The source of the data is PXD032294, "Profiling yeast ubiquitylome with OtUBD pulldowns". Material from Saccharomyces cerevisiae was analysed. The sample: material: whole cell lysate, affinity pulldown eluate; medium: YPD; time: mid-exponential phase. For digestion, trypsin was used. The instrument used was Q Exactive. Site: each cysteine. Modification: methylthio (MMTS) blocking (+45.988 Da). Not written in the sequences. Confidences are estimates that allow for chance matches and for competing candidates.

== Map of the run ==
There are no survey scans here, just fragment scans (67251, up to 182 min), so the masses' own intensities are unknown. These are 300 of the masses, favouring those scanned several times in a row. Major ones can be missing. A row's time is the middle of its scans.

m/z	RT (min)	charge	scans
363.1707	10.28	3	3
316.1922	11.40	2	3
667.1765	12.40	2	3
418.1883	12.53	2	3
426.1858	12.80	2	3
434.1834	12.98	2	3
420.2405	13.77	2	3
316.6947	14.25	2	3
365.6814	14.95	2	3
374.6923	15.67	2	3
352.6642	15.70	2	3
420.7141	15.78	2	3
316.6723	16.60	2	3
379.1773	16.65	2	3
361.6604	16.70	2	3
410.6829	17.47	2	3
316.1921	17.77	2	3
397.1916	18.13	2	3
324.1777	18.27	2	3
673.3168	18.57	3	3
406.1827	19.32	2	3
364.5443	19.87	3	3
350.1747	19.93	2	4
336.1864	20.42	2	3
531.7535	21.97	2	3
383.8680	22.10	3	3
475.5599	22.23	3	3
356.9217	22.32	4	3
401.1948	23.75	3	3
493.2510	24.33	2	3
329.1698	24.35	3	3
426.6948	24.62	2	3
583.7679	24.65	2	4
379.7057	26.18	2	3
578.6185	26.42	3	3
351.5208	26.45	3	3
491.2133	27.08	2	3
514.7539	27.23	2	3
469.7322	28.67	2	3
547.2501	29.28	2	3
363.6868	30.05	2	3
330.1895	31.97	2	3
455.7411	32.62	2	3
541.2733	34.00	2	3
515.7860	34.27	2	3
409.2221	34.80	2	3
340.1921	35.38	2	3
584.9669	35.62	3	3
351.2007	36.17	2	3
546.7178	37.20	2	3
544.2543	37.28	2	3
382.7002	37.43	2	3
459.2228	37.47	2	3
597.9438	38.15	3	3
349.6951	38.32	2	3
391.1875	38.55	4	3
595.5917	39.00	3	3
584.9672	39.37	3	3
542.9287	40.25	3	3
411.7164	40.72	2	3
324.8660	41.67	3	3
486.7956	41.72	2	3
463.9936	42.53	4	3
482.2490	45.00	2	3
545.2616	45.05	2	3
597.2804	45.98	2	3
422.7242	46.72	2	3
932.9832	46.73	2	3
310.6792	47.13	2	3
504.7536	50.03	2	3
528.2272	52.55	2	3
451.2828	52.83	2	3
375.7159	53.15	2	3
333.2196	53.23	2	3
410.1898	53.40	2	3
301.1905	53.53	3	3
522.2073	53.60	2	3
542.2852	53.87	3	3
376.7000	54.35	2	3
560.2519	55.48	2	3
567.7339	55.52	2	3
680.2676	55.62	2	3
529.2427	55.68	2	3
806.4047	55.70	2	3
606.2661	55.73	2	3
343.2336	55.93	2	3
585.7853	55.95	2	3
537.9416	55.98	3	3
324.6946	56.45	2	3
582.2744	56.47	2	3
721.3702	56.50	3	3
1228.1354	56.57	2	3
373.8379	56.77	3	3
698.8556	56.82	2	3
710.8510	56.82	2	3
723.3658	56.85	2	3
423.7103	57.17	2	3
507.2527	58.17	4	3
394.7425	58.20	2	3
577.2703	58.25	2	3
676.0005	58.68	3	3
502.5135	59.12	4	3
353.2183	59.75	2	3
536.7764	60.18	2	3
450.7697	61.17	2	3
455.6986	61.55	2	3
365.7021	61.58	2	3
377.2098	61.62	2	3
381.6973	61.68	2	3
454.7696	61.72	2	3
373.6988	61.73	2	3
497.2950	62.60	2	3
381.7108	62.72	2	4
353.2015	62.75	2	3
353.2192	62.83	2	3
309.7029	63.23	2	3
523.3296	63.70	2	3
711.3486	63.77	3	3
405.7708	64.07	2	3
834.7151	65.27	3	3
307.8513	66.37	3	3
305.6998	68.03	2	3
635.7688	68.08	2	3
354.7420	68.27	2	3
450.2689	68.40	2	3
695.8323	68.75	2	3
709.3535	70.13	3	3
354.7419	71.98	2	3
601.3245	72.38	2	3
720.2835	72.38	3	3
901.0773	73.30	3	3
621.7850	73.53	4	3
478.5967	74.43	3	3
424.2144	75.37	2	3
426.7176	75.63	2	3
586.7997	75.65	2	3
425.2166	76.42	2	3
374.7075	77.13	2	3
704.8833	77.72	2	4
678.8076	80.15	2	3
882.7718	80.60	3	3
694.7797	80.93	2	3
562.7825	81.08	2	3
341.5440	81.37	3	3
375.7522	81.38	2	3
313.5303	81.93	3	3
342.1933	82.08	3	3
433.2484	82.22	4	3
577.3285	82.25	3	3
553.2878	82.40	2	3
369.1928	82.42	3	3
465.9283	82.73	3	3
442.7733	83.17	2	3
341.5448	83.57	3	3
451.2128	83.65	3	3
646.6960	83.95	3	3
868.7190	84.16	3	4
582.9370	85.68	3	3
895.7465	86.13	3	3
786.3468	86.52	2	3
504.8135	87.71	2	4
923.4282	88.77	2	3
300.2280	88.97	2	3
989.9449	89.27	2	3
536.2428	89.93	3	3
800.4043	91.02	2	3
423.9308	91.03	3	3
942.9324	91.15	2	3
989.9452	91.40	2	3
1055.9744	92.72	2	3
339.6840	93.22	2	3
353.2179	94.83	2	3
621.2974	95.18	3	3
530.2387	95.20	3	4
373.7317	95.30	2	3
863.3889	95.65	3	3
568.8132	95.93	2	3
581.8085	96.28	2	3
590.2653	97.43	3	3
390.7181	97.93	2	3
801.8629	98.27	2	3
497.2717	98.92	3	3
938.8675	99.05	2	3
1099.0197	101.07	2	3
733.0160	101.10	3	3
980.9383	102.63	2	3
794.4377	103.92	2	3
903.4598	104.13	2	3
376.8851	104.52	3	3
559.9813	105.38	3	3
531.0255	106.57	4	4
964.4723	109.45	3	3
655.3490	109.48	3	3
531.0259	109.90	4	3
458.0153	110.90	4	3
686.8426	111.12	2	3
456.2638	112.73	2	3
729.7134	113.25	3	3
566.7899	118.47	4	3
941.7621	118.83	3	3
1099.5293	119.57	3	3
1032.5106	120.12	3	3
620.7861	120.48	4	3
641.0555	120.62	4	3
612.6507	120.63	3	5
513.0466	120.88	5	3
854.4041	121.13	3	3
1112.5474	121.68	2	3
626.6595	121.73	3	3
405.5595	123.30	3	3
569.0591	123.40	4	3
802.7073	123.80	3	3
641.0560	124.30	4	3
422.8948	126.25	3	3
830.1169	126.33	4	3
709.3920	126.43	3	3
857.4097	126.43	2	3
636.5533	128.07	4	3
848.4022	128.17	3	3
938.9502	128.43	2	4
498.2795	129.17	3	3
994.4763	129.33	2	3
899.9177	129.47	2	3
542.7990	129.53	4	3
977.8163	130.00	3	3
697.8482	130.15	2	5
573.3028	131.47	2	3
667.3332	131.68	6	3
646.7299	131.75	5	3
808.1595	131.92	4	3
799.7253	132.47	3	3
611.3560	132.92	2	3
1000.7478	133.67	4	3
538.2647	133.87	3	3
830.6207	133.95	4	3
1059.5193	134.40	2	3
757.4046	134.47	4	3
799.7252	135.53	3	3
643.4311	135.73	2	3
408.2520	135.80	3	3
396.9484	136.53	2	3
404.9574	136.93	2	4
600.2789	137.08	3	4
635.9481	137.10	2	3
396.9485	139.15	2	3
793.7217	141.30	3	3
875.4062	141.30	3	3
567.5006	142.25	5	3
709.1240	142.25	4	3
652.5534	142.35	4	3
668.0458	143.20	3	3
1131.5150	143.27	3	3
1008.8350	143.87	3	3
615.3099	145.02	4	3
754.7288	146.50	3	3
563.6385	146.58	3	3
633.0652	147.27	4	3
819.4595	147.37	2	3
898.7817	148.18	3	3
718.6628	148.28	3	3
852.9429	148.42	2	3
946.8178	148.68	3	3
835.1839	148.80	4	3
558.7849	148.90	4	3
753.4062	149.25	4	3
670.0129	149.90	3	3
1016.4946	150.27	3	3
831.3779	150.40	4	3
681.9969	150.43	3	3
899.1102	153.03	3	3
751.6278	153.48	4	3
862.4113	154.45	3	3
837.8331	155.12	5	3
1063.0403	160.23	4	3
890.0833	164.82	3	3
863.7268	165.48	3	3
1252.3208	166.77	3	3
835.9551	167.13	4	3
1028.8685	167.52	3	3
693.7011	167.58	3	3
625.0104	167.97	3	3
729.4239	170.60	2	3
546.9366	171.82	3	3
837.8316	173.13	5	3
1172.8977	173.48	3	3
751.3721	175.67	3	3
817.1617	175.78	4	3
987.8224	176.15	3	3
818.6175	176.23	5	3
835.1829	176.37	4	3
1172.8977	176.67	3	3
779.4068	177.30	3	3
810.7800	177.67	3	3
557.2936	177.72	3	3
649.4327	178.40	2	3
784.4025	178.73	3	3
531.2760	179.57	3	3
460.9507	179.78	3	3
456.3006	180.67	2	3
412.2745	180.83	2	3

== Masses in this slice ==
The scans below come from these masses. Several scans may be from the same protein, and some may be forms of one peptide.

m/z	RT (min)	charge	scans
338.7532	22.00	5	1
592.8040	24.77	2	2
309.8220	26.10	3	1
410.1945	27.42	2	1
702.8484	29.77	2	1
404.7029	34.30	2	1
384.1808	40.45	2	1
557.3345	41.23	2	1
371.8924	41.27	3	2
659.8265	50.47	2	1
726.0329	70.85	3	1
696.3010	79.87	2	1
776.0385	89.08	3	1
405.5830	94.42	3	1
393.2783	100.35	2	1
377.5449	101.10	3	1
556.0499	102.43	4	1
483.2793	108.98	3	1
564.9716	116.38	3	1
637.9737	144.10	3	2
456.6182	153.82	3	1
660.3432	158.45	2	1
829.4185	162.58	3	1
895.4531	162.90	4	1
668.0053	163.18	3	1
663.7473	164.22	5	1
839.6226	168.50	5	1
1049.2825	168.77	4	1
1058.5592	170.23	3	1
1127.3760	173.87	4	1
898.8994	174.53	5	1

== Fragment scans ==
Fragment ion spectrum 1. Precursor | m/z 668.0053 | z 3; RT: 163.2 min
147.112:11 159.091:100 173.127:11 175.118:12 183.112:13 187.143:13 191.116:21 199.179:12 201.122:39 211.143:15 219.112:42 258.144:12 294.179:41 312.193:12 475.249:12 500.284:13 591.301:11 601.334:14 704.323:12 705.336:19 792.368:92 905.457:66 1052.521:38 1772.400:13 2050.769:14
Ranking: {"FAAPLTYWFLSNSDLEK": "firm, 99%"}
Annotation: 147.11 = y1, 591.30 = y5, 705.34 = y6, 792.37 = y7, 905.46 = y8, 1052.52 = y9, 219.11 = b2, 500.28 = b5, 601.33 = b6, 258.14 = y2-H2O, 191.12 = a2, 173.13 = int LS-CO, 183.11 = int LS-H2O, 201.12 = int LS, 211.14 = int PL, 294.18 = int PLT-H2O, 312.19 = int PLT, 159.09 = imm(W)

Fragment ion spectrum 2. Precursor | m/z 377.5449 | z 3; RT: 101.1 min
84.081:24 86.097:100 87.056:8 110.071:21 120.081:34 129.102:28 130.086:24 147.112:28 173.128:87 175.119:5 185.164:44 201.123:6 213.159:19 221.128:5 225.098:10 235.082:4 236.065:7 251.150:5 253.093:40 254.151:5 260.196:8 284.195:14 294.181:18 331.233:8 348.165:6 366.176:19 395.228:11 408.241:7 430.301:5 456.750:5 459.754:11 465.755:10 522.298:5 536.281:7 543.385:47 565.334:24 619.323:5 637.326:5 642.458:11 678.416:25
Ranking: {"SLDHLGLTFK": "firm, 99%"}
Annotation: 147.11 = y1, 294.18 = y2, 395.23 = y3, 565.33 = y5, 678.42 = y6, 408.24 = y7++, 465.76 = y8++, 522.30 = y9++, 201.12 = b2, 129.10 = y1-H2O, 130.09 = y1-NH3, 456.75 = y8-H2O++, 173.13 = a2, 225.10 = int DH-CO, 251.15 = int HL, 253.09 = int DH, 284.20 = int LGL, 366.18 = int LDH, 84.08 = imm(K-NH3), 86.10 = imm(L/I), 110.07 = imm(H), 120.08 = imm(F)

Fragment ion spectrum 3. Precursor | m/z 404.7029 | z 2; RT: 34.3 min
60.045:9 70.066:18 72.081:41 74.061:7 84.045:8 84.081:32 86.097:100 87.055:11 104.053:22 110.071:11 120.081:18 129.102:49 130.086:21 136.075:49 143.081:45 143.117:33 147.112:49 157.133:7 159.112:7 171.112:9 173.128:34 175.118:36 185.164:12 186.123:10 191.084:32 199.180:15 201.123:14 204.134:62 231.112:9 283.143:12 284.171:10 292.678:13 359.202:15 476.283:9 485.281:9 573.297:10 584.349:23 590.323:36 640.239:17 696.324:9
Ranking: {"SMNTLSR": "good, 95%"}
Annotation: 175.12 = y1, 476.28 = y4, 590.32 = y5, 573.30 = y5-NH3, 60.05 = a1, 191.08 = a2, 74.06 = imm(T), 86.10 = imm(L/I), 87.06 = imm(N), 104.05 = imm(M)

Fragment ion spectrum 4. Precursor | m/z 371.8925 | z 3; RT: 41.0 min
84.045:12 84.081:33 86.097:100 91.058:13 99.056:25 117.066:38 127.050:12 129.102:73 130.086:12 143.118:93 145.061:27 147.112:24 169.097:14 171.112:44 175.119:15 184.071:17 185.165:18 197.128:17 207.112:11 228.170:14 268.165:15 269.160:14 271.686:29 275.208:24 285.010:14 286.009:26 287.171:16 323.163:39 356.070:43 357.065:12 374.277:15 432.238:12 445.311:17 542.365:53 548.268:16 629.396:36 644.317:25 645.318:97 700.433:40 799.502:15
Ranking: {"GSGIVASPAVKK": "firm, 99%"}
Annotation: 147.11 = y1, 275.21 = y2, 374.28 = y3, 445.31 = y4, 542.37 = y5, 271.69 = y5++, 629.40 = y6, 700.43 = y7, 799.50 = y8, 145.06 = b2, 129.10 = y1-H2O, 130.09 = y1-NH3, 127.05 = b2-H2O, 184.07 = b3-H2O, 117.07 = a2, 268.17 = int PAV, 84.08 = imm(K-NH3), 86.10 = imm(L/I)

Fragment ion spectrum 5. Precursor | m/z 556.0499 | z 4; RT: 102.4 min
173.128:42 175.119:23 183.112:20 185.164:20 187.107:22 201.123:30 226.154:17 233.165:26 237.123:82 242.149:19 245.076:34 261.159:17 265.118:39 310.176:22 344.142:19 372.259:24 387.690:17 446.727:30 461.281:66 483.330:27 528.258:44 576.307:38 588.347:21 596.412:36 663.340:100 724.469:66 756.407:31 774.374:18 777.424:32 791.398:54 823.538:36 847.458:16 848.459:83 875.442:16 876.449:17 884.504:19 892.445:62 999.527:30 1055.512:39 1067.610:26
Ranking: {"KLLQLAGVEDVYTQSN(deam)GKTR": "firm, 99%"}
Annotation: 175.12 = y1, 461.28 = y4, 576.31 = y5, 663.34 = y6, 791.40 = y7, 892.45 = y8, 446.73 = y8++, 1055.51 = y9, 528.26 = y9++, 483.33 = b4, 596.41 = b5, 724.47 = b7, 823.54 = b8, 1067.61 = b10, 774.37 = y7-NH3, 387.69 = y7-NH3++, 233.17 = b4-H2O++, 237.12 = int YT-CO, 242.15 = int LQ, 245.08 = int ED, 265.12 = int YT, 344.14 = int VED

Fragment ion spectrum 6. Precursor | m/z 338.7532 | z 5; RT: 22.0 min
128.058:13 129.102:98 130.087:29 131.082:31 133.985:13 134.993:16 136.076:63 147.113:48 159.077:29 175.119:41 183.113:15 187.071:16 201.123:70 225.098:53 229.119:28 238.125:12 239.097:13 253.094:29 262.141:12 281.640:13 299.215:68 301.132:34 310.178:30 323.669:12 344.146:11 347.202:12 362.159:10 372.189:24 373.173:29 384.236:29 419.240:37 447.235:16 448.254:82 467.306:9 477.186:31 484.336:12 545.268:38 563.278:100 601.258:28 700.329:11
Ranking: {"SHHDIDSDHAQHYK": "firm, 99%"}
Annotation: 147.11 = y1, 310.18 = y2, 447.24 = y3, 323.67 = y5++, 225.10 = b2, 362.16 = b3, 477.19 = b4, 239.10 = b4++, 129.10 = y1-H2O, 130.09 = y1-NH3, 344.15 = b3-H2O, 136.08 = imm(Y)

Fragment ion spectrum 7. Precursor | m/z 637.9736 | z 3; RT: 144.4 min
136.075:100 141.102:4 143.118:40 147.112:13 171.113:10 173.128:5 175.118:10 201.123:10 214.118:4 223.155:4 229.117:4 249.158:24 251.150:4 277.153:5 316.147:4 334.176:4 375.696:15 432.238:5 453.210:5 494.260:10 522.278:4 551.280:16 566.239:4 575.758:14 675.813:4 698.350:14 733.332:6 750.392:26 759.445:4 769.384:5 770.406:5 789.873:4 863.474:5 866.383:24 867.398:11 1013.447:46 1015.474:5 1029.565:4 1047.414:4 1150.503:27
Ranking: {"HRLDLDLCEAFGPSYK via the M+2 peak": "firm, 98%"}
Annotation: 147.11 = y1, 494.26 = y4, 551.28 = y5, 698.35 = y6, 769.38 = y7, 1047.41 = y9, 522.28 = b4, 750.39 = b6, 375.70 = b6++, 863.47 = b7, 432.24 = b7++, 201.12 = int LD-CO, 229.12 = int LD, 136.08 = imm(Y)

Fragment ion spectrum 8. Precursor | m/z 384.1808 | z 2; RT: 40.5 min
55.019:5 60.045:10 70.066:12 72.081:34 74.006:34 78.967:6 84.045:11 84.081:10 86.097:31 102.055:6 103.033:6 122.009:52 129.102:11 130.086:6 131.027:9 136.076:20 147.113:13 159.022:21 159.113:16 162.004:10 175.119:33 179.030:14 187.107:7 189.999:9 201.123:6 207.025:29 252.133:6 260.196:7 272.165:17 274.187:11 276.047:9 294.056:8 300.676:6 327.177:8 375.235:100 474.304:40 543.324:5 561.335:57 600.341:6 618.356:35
Ranking: {"CGSVTVR": "firm, 99%"}
Annotation: 175.12 = y1, 274.19 = y2, 375.24 = y3, 474.30 = y4, 561.34 = y5, 618.36 = y6, 207.03 = b2, 294.06 = b3, 543.32 = y5-H2O, 272.17 = y5-H2O++, 600.34 = y6-H2O, 300.68 = y6-H2O++, 276.05 = b3-H2O, 122.01 = a1, 179.03 = a2, 159.11 = int SV-CO, 187.11 = int SV, 201.12 = int VT, 60.05 = imm(S), 72.08 = imm(V)

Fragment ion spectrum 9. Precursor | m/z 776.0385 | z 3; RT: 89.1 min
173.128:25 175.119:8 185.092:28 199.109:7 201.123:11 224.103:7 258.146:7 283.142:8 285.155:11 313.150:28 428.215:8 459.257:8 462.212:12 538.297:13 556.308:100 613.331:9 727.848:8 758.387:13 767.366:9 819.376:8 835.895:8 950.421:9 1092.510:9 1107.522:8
Ranking: unidentified

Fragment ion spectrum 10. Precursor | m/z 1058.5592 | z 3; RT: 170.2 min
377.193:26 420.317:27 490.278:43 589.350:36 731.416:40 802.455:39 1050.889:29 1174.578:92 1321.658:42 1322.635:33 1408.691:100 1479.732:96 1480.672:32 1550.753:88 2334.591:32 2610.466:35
Ranking: {"VTTVANQLLPFGTPAIAASFDQEAAAVLMAR": "good, 90%"}
Annotation: 377.19 = y3, 490.28 = y4, 589.35 = y5, 731.42 = y7, 802.46 = y8, 1174.58 = y11, 1321.66 = y12, 1408.69 = y13, 1479.73 = y14, 1550.75 = y15

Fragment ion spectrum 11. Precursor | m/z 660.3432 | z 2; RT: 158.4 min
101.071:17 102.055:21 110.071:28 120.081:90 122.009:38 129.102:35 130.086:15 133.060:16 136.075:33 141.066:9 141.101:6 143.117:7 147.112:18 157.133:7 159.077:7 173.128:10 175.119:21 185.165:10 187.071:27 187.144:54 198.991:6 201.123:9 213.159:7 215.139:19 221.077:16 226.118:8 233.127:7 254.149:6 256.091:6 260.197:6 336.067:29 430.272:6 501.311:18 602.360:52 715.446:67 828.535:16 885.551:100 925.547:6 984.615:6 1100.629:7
Ranking: {"ADCVGLLTAAIAR": "firm, 99%"}
Annotation: 175.12 = y1, 430.27 = y4, 501.31 = y5, 602.36 = y6, 715.45 = y7, 828.54 = y8, 885.55 = y9, 984.62 = y10, 187.07 = b2, 336.07 = b3, 159.08 = a2, 187.14 = int LT-CO, 215.14 = int LT

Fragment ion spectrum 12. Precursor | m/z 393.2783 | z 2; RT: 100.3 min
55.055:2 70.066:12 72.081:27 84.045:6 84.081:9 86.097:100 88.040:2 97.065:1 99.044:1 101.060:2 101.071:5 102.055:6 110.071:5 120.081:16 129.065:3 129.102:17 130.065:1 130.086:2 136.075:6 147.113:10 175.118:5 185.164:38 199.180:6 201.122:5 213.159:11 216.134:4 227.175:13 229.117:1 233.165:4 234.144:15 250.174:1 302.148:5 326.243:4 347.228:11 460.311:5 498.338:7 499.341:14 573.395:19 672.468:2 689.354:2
Ranking: {"LVLLISK": "firm, 99%"}
Annotation: 147.11 = y1, 234.14 = y2, 347.23 = y3, 460.31 = y4, 573.40 = y5, 672.47 = y6, 213.16 = b2, 326.24 = b3, 129.10 = y1-H2O, 130.09 = y1-NH3, 216.13 = y2-H2O, 185.16 = a2, 199.18 = int LL-CO, 201.12 = int IS, 227.18 = int LL, 72.08 = imm(V), 84.08 = imm(K-NH3), 86.10 = imm(L/I)

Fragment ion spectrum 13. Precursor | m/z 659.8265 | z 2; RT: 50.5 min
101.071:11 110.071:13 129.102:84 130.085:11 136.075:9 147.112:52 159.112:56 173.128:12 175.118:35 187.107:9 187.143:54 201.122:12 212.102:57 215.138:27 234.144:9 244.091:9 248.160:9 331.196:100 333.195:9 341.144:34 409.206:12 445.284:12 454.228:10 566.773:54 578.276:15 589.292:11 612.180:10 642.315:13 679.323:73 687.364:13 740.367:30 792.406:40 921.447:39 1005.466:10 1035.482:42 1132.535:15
Ranking: {"SVPNELTSDQTK": "firm, 99%"}
Annotation: 147.11 = y1, 248.16 = y2, 578.28 = y5, 679.32 = y6, 792.41 = y7, 921.45 = y8, 1035.48 = y9, 1132.54 = y10, 566.77 = y10++, 187.11 = b2, 129.10 = y1-H2O, 130.09 = y1-NH3, 159.11 = a2, 187.14 = int LT-CO, 212.10 = int PN, 215.14 = int LT, 244.09 = int NE, 341.14 = int PNE, 454.23 = int PNEL, 101.07 = imm(Q)

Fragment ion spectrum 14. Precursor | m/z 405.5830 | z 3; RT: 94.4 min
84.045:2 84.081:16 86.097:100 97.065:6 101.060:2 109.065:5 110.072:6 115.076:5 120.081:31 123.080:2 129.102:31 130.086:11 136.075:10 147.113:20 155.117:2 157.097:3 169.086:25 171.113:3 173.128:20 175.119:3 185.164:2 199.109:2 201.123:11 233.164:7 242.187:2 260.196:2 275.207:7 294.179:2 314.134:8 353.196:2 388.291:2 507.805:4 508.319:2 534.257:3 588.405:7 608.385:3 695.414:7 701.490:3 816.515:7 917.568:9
Ranking: {"ISPTDISLLKK": "firm, 99%"}
Annotation: 147.11 = y1, 275.21 = y2, 388.29 = y3, 588.41 = y5, 701.49 = y6, 816.52 = y7, 917.57 = y8, 201.12 = b2, 129.10 = y1-H2O, 130.09 = y1-NH3, 173.13 = a2, 171.11 = int PT-CO, 199.11 = int PT, 242.19 = int LK, 314.13 = int PTD, 84.08 = imm(K-NH3), 86.10 = imm(L/I)

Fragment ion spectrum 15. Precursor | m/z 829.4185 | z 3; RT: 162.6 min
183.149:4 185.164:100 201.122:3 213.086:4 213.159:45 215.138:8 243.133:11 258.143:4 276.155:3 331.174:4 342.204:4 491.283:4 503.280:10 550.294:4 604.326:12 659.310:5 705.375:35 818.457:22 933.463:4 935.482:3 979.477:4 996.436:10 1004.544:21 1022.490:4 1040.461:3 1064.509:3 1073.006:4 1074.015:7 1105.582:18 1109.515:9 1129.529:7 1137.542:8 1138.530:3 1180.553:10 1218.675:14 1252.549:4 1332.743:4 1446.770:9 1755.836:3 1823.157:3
Ranking: {"VIETSSNN(deam)GHDLLTWITTNLEK": "good, 85%", "VIETSSN(deam)NGHDLLTWITTNLEK": "speculative, 15%"}
The site of the modification is ambiguous.
Annotation (first sequence): 276.16 = y2, 503.28 = y4, 604.33 = y5, 705.38 = y6, 818.46 = y7, 1004.54 = y8, 1105.58 = y9, 1218.68 = y10, 1446.77 = y12, 1022.49 = y18++, 1073.01 = y19++, 1137.54 = y20++, 213.16 = b2, 342.20 = b3, 1040.46 = b10, 258.14 = y2-H2O, 1064.51 = y19-NH3++, 185.16 = a2, 215.14 = int LT, 243.13 = int IE

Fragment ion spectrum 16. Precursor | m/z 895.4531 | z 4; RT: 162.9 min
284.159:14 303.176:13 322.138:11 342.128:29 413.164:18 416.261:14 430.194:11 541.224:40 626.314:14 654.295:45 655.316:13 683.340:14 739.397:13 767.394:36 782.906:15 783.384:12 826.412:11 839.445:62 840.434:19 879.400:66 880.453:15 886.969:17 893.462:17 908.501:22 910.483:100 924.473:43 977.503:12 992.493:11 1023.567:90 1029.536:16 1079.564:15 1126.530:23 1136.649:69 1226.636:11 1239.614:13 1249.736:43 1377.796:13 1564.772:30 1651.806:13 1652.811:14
Ranking: {"TYGFLTPNLWAEQPLPVSPLDIYSDEASAQKK": "good, 90%"}
Annotation: 1126.53 = y10, 1239.61 = y11, 1564.77 = y14, 782.91 = y14++, 1651.81 = y15, 826.41 = y15++, 924.47 = y17++, 1029.54 = y19++, 322.14 = b3, 683.34 = b6, 1652.81 = y15 M+1

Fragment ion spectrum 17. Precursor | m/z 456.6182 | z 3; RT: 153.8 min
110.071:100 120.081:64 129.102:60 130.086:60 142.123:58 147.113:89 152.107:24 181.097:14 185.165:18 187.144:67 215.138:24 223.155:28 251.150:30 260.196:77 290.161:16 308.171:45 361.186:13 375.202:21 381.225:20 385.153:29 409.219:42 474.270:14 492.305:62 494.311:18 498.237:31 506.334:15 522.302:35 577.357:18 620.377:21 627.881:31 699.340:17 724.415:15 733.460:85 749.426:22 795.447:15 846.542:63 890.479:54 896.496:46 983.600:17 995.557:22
Ranking: {"LTGLHILNFVLK": "firm, 99%"}
Annotation: 147.11 = y1, 260.20 = y2, 506.33 = y4, 620.38 = y5, 733.46 = y6, 846.54 = y7, 983.60 = y8, 492.31 = y8++, 577.36 = y10++, 627.88 = y11++, 215.14 = b2, 522.30 = b5, 129.10 = y1-H2O, 130.09 = y1-NH3, 187.14 = a2, 494.31 = a5, 223.16 = int LH-CO, 251.15 = int LH, 308.17 = int GLH, 361.19 = int NFV, 375.20 = int LNF, 409.22 = int TGLH, 474.27 = int LNFV, 110.07 = imm(H), 120.08 = imm(F)

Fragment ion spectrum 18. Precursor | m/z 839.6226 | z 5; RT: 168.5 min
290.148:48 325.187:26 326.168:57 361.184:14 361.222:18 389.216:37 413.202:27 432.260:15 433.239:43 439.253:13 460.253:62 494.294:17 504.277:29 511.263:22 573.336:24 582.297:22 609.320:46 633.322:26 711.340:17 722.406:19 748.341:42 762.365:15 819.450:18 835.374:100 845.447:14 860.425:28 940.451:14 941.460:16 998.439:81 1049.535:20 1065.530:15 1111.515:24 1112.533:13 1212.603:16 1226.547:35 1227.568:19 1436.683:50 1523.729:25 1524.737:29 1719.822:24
Ranking: {"AAFVAIGNTYGFLTPNLWAEQPLPVSPLDIYSDEASAQK": "good, 90%"}
Annotation: 433.24 = y4, 504.28 = y5, 633.32 = y6, 748.34 = y7, 835.37 = y8, 998.44 = y9, 1111.52 = y10, 1226.55 = y11, 1436.68 = y13, 1523.73 = y14, 762.37 = y14++, 1719.82 = y16, 860.43 = y16++, 290.15 = b3, 389.22 = b4, 460.25 = b5, 573.34 = b6, 845.45 = b9, 1065.53 = b11, 1212.60 = b12, 361.22 = a4, 432.26 = a5, 325.19 = int PNL, 326.17 = int PLD, 413.20 = int SPLD, 439.25 = int PLDI, 494.29 = int PLPVS, 511.26 = int PNLW, 582.30 = int PNLWA, 609.32 = int PVSPLD, 711.34 = int PNLWAE, 1524.74 = y14 M+1

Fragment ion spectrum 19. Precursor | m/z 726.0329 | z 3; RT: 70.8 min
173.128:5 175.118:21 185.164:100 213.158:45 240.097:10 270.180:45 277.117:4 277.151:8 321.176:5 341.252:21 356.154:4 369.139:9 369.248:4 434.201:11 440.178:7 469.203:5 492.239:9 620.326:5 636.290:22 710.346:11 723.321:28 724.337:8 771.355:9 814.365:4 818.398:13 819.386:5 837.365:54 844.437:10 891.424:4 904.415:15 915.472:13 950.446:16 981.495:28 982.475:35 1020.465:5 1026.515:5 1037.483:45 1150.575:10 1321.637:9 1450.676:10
Ranking: {"LVGVGN(deam)GKEGNISINSGSGNSSK": "firm, 98%"}
Annotation: 321.18 = y3, 492.24 = y5, 636.29 = y7, 723.32 = y8, 837.37 = y9, 950.45 = y10, 1037.48 = y11, 1150.58 = y12, 1321.64 = y14, 1450.68 = y15, 818.40 = y17++, 904.42 = y19++, 982.48 = y21++, 213.16 = b2, 270.18 = b3, 369.25 = b4, 1026.52 = b11, 1020.47 = y11-NH3, 185.16 = a2, 341.25 = a4

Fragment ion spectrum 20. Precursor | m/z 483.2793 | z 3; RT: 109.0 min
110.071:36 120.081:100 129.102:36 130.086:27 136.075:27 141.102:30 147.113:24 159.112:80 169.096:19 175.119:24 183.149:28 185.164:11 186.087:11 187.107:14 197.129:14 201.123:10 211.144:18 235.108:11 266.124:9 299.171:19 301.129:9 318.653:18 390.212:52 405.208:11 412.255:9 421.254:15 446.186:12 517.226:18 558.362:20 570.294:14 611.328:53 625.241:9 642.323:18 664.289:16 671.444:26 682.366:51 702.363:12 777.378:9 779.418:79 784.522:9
Ranking: {"NHGHAFIIANLIK": "firm, 99%"}
Annotation: 147.11 = y1, 558.36 = y5, 671.44 = y6, 784.52 = y7, 446.19 = b4, 517.23 = b5, 664.29 = b6, 777.38 = b7, 129.10 = y1-H2O, 130.09 = y1-NH3, 266.12 = int GHA, 299.17 = int IAN, 412.26 = int IIAN, 110.07 = imm(H), 120.08 = imm(F)

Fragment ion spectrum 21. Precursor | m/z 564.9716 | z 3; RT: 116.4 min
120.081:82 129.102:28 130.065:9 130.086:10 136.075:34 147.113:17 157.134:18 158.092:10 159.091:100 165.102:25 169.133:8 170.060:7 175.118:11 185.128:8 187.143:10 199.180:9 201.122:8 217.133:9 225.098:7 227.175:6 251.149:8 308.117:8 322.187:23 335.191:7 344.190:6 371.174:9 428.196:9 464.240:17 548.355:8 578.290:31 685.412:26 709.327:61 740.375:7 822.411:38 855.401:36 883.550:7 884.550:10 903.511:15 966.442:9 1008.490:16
Ranking: {"LAHLIHWIMNTTSR": "firm, 99%"}
Annotation: 175.12 = y1, 578.29 = y5, 709.33 = y6, 822.41 = y7, 1008.49 = y8, 185.13 = b2, 322.19 = b3, 548.36 = b5, 685.41 = b6, 158.09 = y1-NH3, 157.13 = a2, 199.18 = int LI-CO, 227.18 = int LI, 251.15 = int HL, 159.09 = imm(W)

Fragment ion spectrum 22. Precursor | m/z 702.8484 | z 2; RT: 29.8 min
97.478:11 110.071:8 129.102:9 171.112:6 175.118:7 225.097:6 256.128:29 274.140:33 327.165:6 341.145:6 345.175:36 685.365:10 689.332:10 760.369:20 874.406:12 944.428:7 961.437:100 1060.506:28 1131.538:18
Ranking: {"SSVAVSNANNSQAR": "good, 90%"}
Annotation: 175.12 = y1, 689.33 = y6, 760.37 = y7, 874.41 = y8, 961.44 = y9, 1060.51 = y10, 1131.54 = y11, 274.14 = b3, 345.18 = b4, 944.43 = b10, 256.13 = b3-H2O, 327.17 = b4-H2O, 171.11 = int VA

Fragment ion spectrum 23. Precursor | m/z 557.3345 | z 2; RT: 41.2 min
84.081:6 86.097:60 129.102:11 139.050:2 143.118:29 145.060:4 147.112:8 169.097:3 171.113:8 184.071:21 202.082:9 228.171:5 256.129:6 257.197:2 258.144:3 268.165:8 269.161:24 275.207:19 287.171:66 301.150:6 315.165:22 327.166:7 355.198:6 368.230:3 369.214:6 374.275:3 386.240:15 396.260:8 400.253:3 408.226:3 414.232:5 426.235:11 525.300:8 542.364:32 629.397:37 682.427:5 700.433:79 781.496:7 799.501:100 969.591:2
The same neutral mass as scan 4, in a different charge state and at about the same time. The peaks in common include that scan's b2, y1, y2, y3, y5, y6, y7 and y8.
Ranking: {"GSGIVASPAVKK": "firm, 99%"}
Annotation: 147.11 = y1, 275.21 = y2, 374.28 = y3, 542.36 = y5, 629.40 = y6, 700.43 = y7, 799.50 = y8, 400.25 = y8++, 145.06 = b2, 202.08 = b3, 315.17 = b4, 414.23 = b5, 129.10 = y1-H2O, 257.20 = y2-H2O, 682.43 = y7-H2O, 781.50 = y8-H2O, 184.07 = b3-H2O, 287.17 = a4, 386.24 = a5, 143.12 = int GI-CO, 169.10 = int PA, 171.11 = int GI, 228.17 = int VK, 256.13 = int ASP, 258.14 = int SGI, 268.17 = int PAV, 327.17 = int ASPA, 355.20 = int VASP, 396.26 = int PAVK, 84.08 = imm(K-NH3), 86.10 = imm(L/I)

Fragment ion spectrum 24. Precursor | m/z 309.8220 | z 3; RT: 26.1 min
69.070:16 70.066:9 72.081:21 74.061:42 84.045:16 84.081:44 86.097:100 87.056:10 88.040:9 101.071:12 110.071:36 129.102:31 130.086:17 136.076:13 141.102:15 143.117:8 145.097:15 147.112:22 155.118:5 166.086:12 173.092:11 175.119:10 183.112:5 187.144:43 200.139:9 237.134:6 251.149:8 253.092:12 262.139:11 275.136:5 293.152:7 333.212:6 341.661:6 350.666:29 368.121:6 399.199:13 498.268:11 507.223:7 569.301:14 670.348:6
Ranking: {"NIDDHSVK": "firm, 98%"}
Annotation: 147.11 = y1, 74.06 = y1++, 333.21 = y3, 293.15 = y5++, 350.67 = y6++, 129.10 = y1-H2O, 130.09 = y1-NH3, 341.66 = y6-H2O++, 87.06 = a1, 200.14 = a2, 253.09 = int DH, 368.12 = int DDH, 72.08 = imm(V), 84.08 = imm(K-NH3), 86.10 = imm(L/I), 88.04 = imm(D), 110.07 = imm(H)

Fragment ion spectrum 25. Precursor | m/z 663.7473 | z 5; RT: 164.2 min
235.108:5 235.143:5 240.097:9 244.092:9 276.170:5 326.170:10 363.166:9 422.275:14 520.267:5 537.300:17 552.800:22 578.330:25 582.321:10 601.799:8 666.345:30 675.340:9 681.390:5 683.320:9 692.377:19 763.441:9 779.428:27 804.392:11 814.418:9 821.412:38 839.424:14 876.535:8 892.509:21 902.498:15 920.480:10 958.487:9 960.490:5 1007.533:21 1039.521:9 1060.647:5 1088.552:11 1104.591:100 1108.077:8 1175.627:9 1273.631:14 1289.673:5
Ranking: {"EQKPINEVYAQVTHLFQNAPDLLEDFKK": "good, 90%"}
Annotation: 422.28 = y3, 537.30 = y4, 666.35 = y5, 779.43 = y6, 892.51 = y7, 1007.53 = y8, 1104.59 = y9, 552.80 = y9++, 1175.63 = y10, 1289.67 = y11, 958.49 = y16++, 839.42 = b7, 240.10 = b2-H2O, 578.33 = b5-H2O, 692.38 = b6-H2O, 821.41 = b7-H2O, 920.48 = b8-H2O, 235.11 = int YA, 244.09 = int NE, 276.17 = int FK, 326.17 = int PDL, 363.17 = int YAQ, 683.32 = int PDLLED

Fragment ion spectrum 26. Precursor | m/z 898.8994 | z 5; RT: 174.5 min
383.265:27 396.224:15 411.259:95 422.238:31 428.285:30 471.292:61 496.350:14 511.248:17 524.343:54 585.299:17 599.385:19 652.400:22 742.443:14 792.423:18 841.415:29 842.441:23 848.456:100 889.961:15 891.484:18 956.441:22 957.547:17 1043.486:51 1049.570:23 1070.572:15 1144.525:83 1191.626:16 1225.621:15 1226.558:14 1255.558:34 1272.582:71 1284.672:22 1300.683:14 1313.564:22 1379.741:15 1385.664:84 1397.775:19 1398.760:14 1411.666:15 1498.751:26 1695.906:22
Ranking: {"ITTIEEIFLHSLPVKEFQIIDTLLPGLQDEVMNIKPVQK via the M+1 peak": "tentative, 60%", "another sequence or form": "tentative, 40%"}
Annotation: 471.29 = y4, 599.39 = y5, 957.55 = y8, 1300.68 = y11, 1695.91 = y15, 848.46 = y15++, 1284.67 = b11, 1397.78 = b12, 411.26 = b4-H2O, 1379.74 = b12-H2O, 396.22 = int PGLQ, 511.25 = int PGLQD

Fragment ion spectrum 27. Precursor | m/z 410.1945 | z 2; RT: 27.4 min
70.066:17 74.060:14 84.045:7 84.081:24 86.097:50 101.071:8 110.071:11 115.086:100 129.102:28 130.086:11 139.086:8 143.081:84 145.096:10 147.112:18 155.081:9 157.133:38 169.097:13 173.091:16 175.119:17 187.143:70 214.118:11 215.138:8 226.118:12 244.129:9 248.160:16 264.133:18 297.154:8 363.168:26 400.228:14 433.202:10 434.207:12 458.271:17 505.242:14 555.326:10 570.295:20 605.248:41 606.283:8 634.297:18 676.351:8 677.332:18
Ranking: {"TLGDEER": "good, 95%"}
Annotation: 175.12 = y1, 433.20 = y3, 605.25 = y5, 215.14 = b2, 74.06 = a1, 187.14 = a2, 84.05 = imm(E-H2O), 86.10 = imm(L/I)

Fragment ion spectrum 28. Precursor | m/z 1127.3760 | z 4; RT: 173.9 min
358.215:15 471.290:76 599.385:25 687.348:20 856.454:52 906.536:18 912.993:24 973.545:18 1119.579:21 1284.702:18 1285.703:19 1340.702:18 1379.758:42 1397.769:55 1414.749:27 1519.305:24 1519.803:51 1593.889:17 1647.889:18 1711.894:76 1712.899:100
Ranking: {"ITTIEEIFLHSLPVKEFQIIDTLLPGLQDEVM(ox)NIKPVQK via the M+1 peak": "good, 90%"}
Annotation: 471.29 = y4, 599.39 = y5, 973.55 = y8, 358.22 = y9+++, 1711.89 = y15, 856.45 = y15++, 912.99 = y16++, 687.35 = b6, 1397.77 = b12, 1593.89 = b14, 1647.89 = y15-CH4SO, 1379.76 = b12-H2O, 1712.90 = y15 M+1

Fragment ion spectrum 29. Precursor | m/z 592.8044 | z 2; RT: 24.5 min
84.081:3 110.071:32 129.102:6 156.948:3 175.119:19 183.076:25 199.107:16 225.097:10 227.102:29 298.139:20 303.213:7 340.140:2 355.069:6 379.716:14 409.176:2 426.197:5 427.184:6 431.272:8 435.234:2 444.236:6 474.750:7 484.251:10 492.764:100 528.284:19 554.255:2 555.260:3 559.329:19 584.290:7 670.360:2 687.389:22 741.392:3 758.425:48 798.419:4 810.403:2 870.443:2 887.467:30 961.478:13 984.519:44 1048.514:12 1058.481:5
Ranking: {"(ac)-SAPEAQQQKR": "firm, 99%"}
Annotation: 175.12 = y1, 303.21 = y2, 431.27 = y3, 559.33 = y4, 687.39 = y5, 758.43 = y6, 379.72 = y6++, 887.47 = y7, 444.24 = y7++, 984.52 = y8, 492.76 = y8++, 528.28 = y9++, 298.14 = b3, 427.18 = b4, 670.36 = y5-NH3, 741.39 = y6-NH3, 870.44 = y7-NH3, 435.23 = y7-H2O++, 484.25 = y8-NH3++, 183.08 = b2-H2O, 409.18 = b4-H2O, 584.29 = precursor-NH3++, 199.11 = int PE-CO, 227.10 = int PE, 426.20 = int PEAQ, 554.26 = int PEAQQ, 84.08 = imm(K-NH3)

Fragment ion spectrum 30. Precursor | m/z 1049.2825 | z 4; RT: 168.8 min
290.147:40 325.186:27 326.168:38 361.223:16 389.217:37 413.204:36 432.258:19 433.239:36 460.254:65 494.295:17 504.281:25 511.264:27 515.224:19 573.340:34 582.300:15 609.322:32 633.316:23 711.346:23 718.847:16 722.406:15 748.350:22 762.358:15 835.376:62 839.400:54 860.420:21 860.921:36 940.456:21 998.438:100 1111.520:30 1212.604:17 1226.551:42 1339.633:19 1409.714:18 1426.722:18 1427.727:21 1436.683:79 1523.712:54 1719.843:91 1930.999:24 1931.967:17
Same neutral mass as scan 18, in a different charge state and at about the same time. Recurring here: that scan's y9, y10, y11, y13, y14, y14++, y16 and y16++.
Ranking: {"AAFVAIGNTYGFLTPNLWAEQPLPVSPLDIYSDEASAQK": "good, 90%"}
Annotation: 433.24 = y4, 504.28 = y5, 633.32 = y6, 748.35 = y7, 835.38 = y8, 998.44 = y9, 1111.52 = y10, 1226.55 = y11, 1339.63 = y12, 1436.68 = y13, 718.85 = y13++, 1523.71 = y14, 762.36 = y14++, 1719.84 = y16, 860.42 = y16++, 290.15 = b3, 389.22 = b4, 460.25 = b5, 573.34 = b6, 1212.60 = b12, 1426.72 = b14, 1409.71 = b14-NH3, 361.22 = a4, 432.26 = a5, 325.19 = int PNL, 326.17 = int PLD, 413.20 = int SPLD, 494.30 = int PLPVS, 511.26 = int PNLW, 515.22 = int WAEQ, 582.30 = int PNLWA, 609.32 = int PVSPLD, 711.35 = int PNLWAE, 860.92 = y16++ M+1, 1427.73 = b14 M+1

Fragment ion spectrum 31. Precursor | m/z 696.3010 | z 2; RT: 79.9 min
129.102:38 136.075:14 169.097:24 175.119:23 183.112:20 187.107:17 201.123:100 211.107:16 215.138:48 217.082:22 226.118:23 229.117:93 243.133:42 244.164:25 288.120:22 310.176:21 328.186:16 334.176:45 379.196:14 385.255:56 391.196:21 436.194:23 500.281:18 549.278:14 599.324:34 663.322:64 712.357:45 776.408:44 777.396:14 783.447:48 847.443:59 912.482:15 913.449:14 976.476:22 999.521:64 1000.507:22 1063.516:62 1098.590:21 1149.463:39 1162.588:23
Ranking: {"IECSSNPDDPIR": "firm, 99%"}
Annotation: 175.12 = y1, 385.26 = y3, 500.28 = y4, 712.36 = y6, 1149.46 = y10, 243.13 = b2, 215.14 = a2

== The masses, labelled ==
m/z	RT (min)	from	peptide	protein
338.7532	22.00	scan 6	SHHDIDSDHAQHYK	SEC23
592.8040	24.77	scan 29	(ac)-SAPEAQQQKR	RPS2
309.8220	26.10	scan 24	NIDDHSVK	LAA1
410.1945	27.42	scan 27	TLGDEER	LAA1
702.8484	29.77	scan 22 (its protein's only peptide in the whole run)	SSVAVSNANNSQAR	TAF10 (rests on one peptide)
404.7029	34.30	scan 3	SMNTLSR	LAA1
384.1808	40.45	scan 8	CGSVTVR	RPS2
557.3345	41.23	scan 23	GSGIVASPAVKK	RPS2
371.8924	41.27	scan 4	GSGIVASPAVKK	RPS2
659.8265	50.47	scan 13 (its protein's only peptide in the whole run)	SVPNELTSDQTK	SNF8 (rests on one peptide)
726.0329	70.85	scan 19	LVGVGN(deam)GKEGNISINSGSGNSSK	SEC4
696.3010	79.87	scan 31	IECSSNPDDPIR	SIN3
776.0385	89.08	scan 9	unknown	-
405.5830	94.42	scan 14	ISPTDISLLKK	LAA1
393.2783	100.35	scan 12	LVLLISK	GNT1
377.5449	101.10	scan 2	SLDHLGLTFK	SIN3
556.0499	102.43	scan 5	KLLQLAGVEDVYTQSN(deam)GKTR	RPS2
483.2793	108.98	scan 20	NHGHAFIIANLIK	LAA1
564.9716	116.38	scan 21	LAHLIHWIMNTTSR	VPS35
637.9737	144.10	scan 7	HRLDLDLCEAFGPSYK via the M+2 peak	SIN3
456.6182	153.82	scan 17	LTGLHILNFVLK	LAA1
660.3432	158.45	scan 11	ADCVGLLTAAIAR	LAA1
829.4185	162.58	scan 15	VIETSSNN(deam)GHDLLTWITTNLEK (site uncertain)	LAA1
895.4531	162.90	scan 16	TYGFLTPNLWAEQPLPVSPLDIYSDEASAQKK	RPS2
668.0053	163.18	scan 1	FAAPLTYWFLSNSDLEK	GNT1
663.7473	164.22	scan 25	EQKPINEVYAQVTHLFQNAPDLLEDFKK	SIN3
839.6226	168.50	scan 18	AAFVAIGNTYGFLTPNLWAEQPLPVSPLDIYSDEASAQK	RPS2
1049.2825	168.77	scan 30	AAFVAIGNTYGFLTPNLWAEQPLPVSPLDIYSDEASAQK	RPS2
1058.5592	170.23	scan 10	VTTVANQLLPFGTPAIAASFDQEAAAVLMAR	SEC23
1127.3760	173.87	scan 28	ITTIEEIFLHSLPVKEFQIIDTLLPGLQDEVM(ox)NIKPVQK via the M+1 peak	RPS2
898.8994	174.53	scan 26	ITTIEEIFLHSLPVKEFQIIDTLLPGLQDEVMNIKPVQK via the M+1 peak (uncertain)	RPS2, if the peptide is right

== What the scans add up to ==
- Scans 1 and 12: 2 peptides of Glucose N-acetyltransferase 1 (GNT1, Q12096). These scans cover residues 124-130 and 219-235 of its 491 residues.
- Scans 2, 7, 25 and 31: 4 peptides of Transcriptional regulatory protein SIN3 (SIN3, P22579). These scans cover residues 290-301, 442-469, 741-756 and 927-936 of its 1536 residues.
- Scans 3, 11, 14, 15, 17, 20, 24 and 27: 8 peptides of AP-1 accessory protein LAA1 (LAA1, P39526). These scans cover residues 9-30, 381-387, 536-548, 950-969, 1377-1388, 1614-1621 and 1731-1741 of its 2014 residues.
- Scans 4, 5, 8, 16, 18, 23, 28, 29 and 30: 7 peptides of Small ribosomal subunit protein uS5 (RPS2, P25443). These scans cover residues 2-11, 50-88, 162-168, 175-205 and 213-252 of its 254 residues. Scan 26 may belong here too.
- Scans 6 and 10: 2 peptides of Protein transport protein SEC23 (SEC23, P15303). These scans cover residues 310-323 and 504-534 of its 768 residues.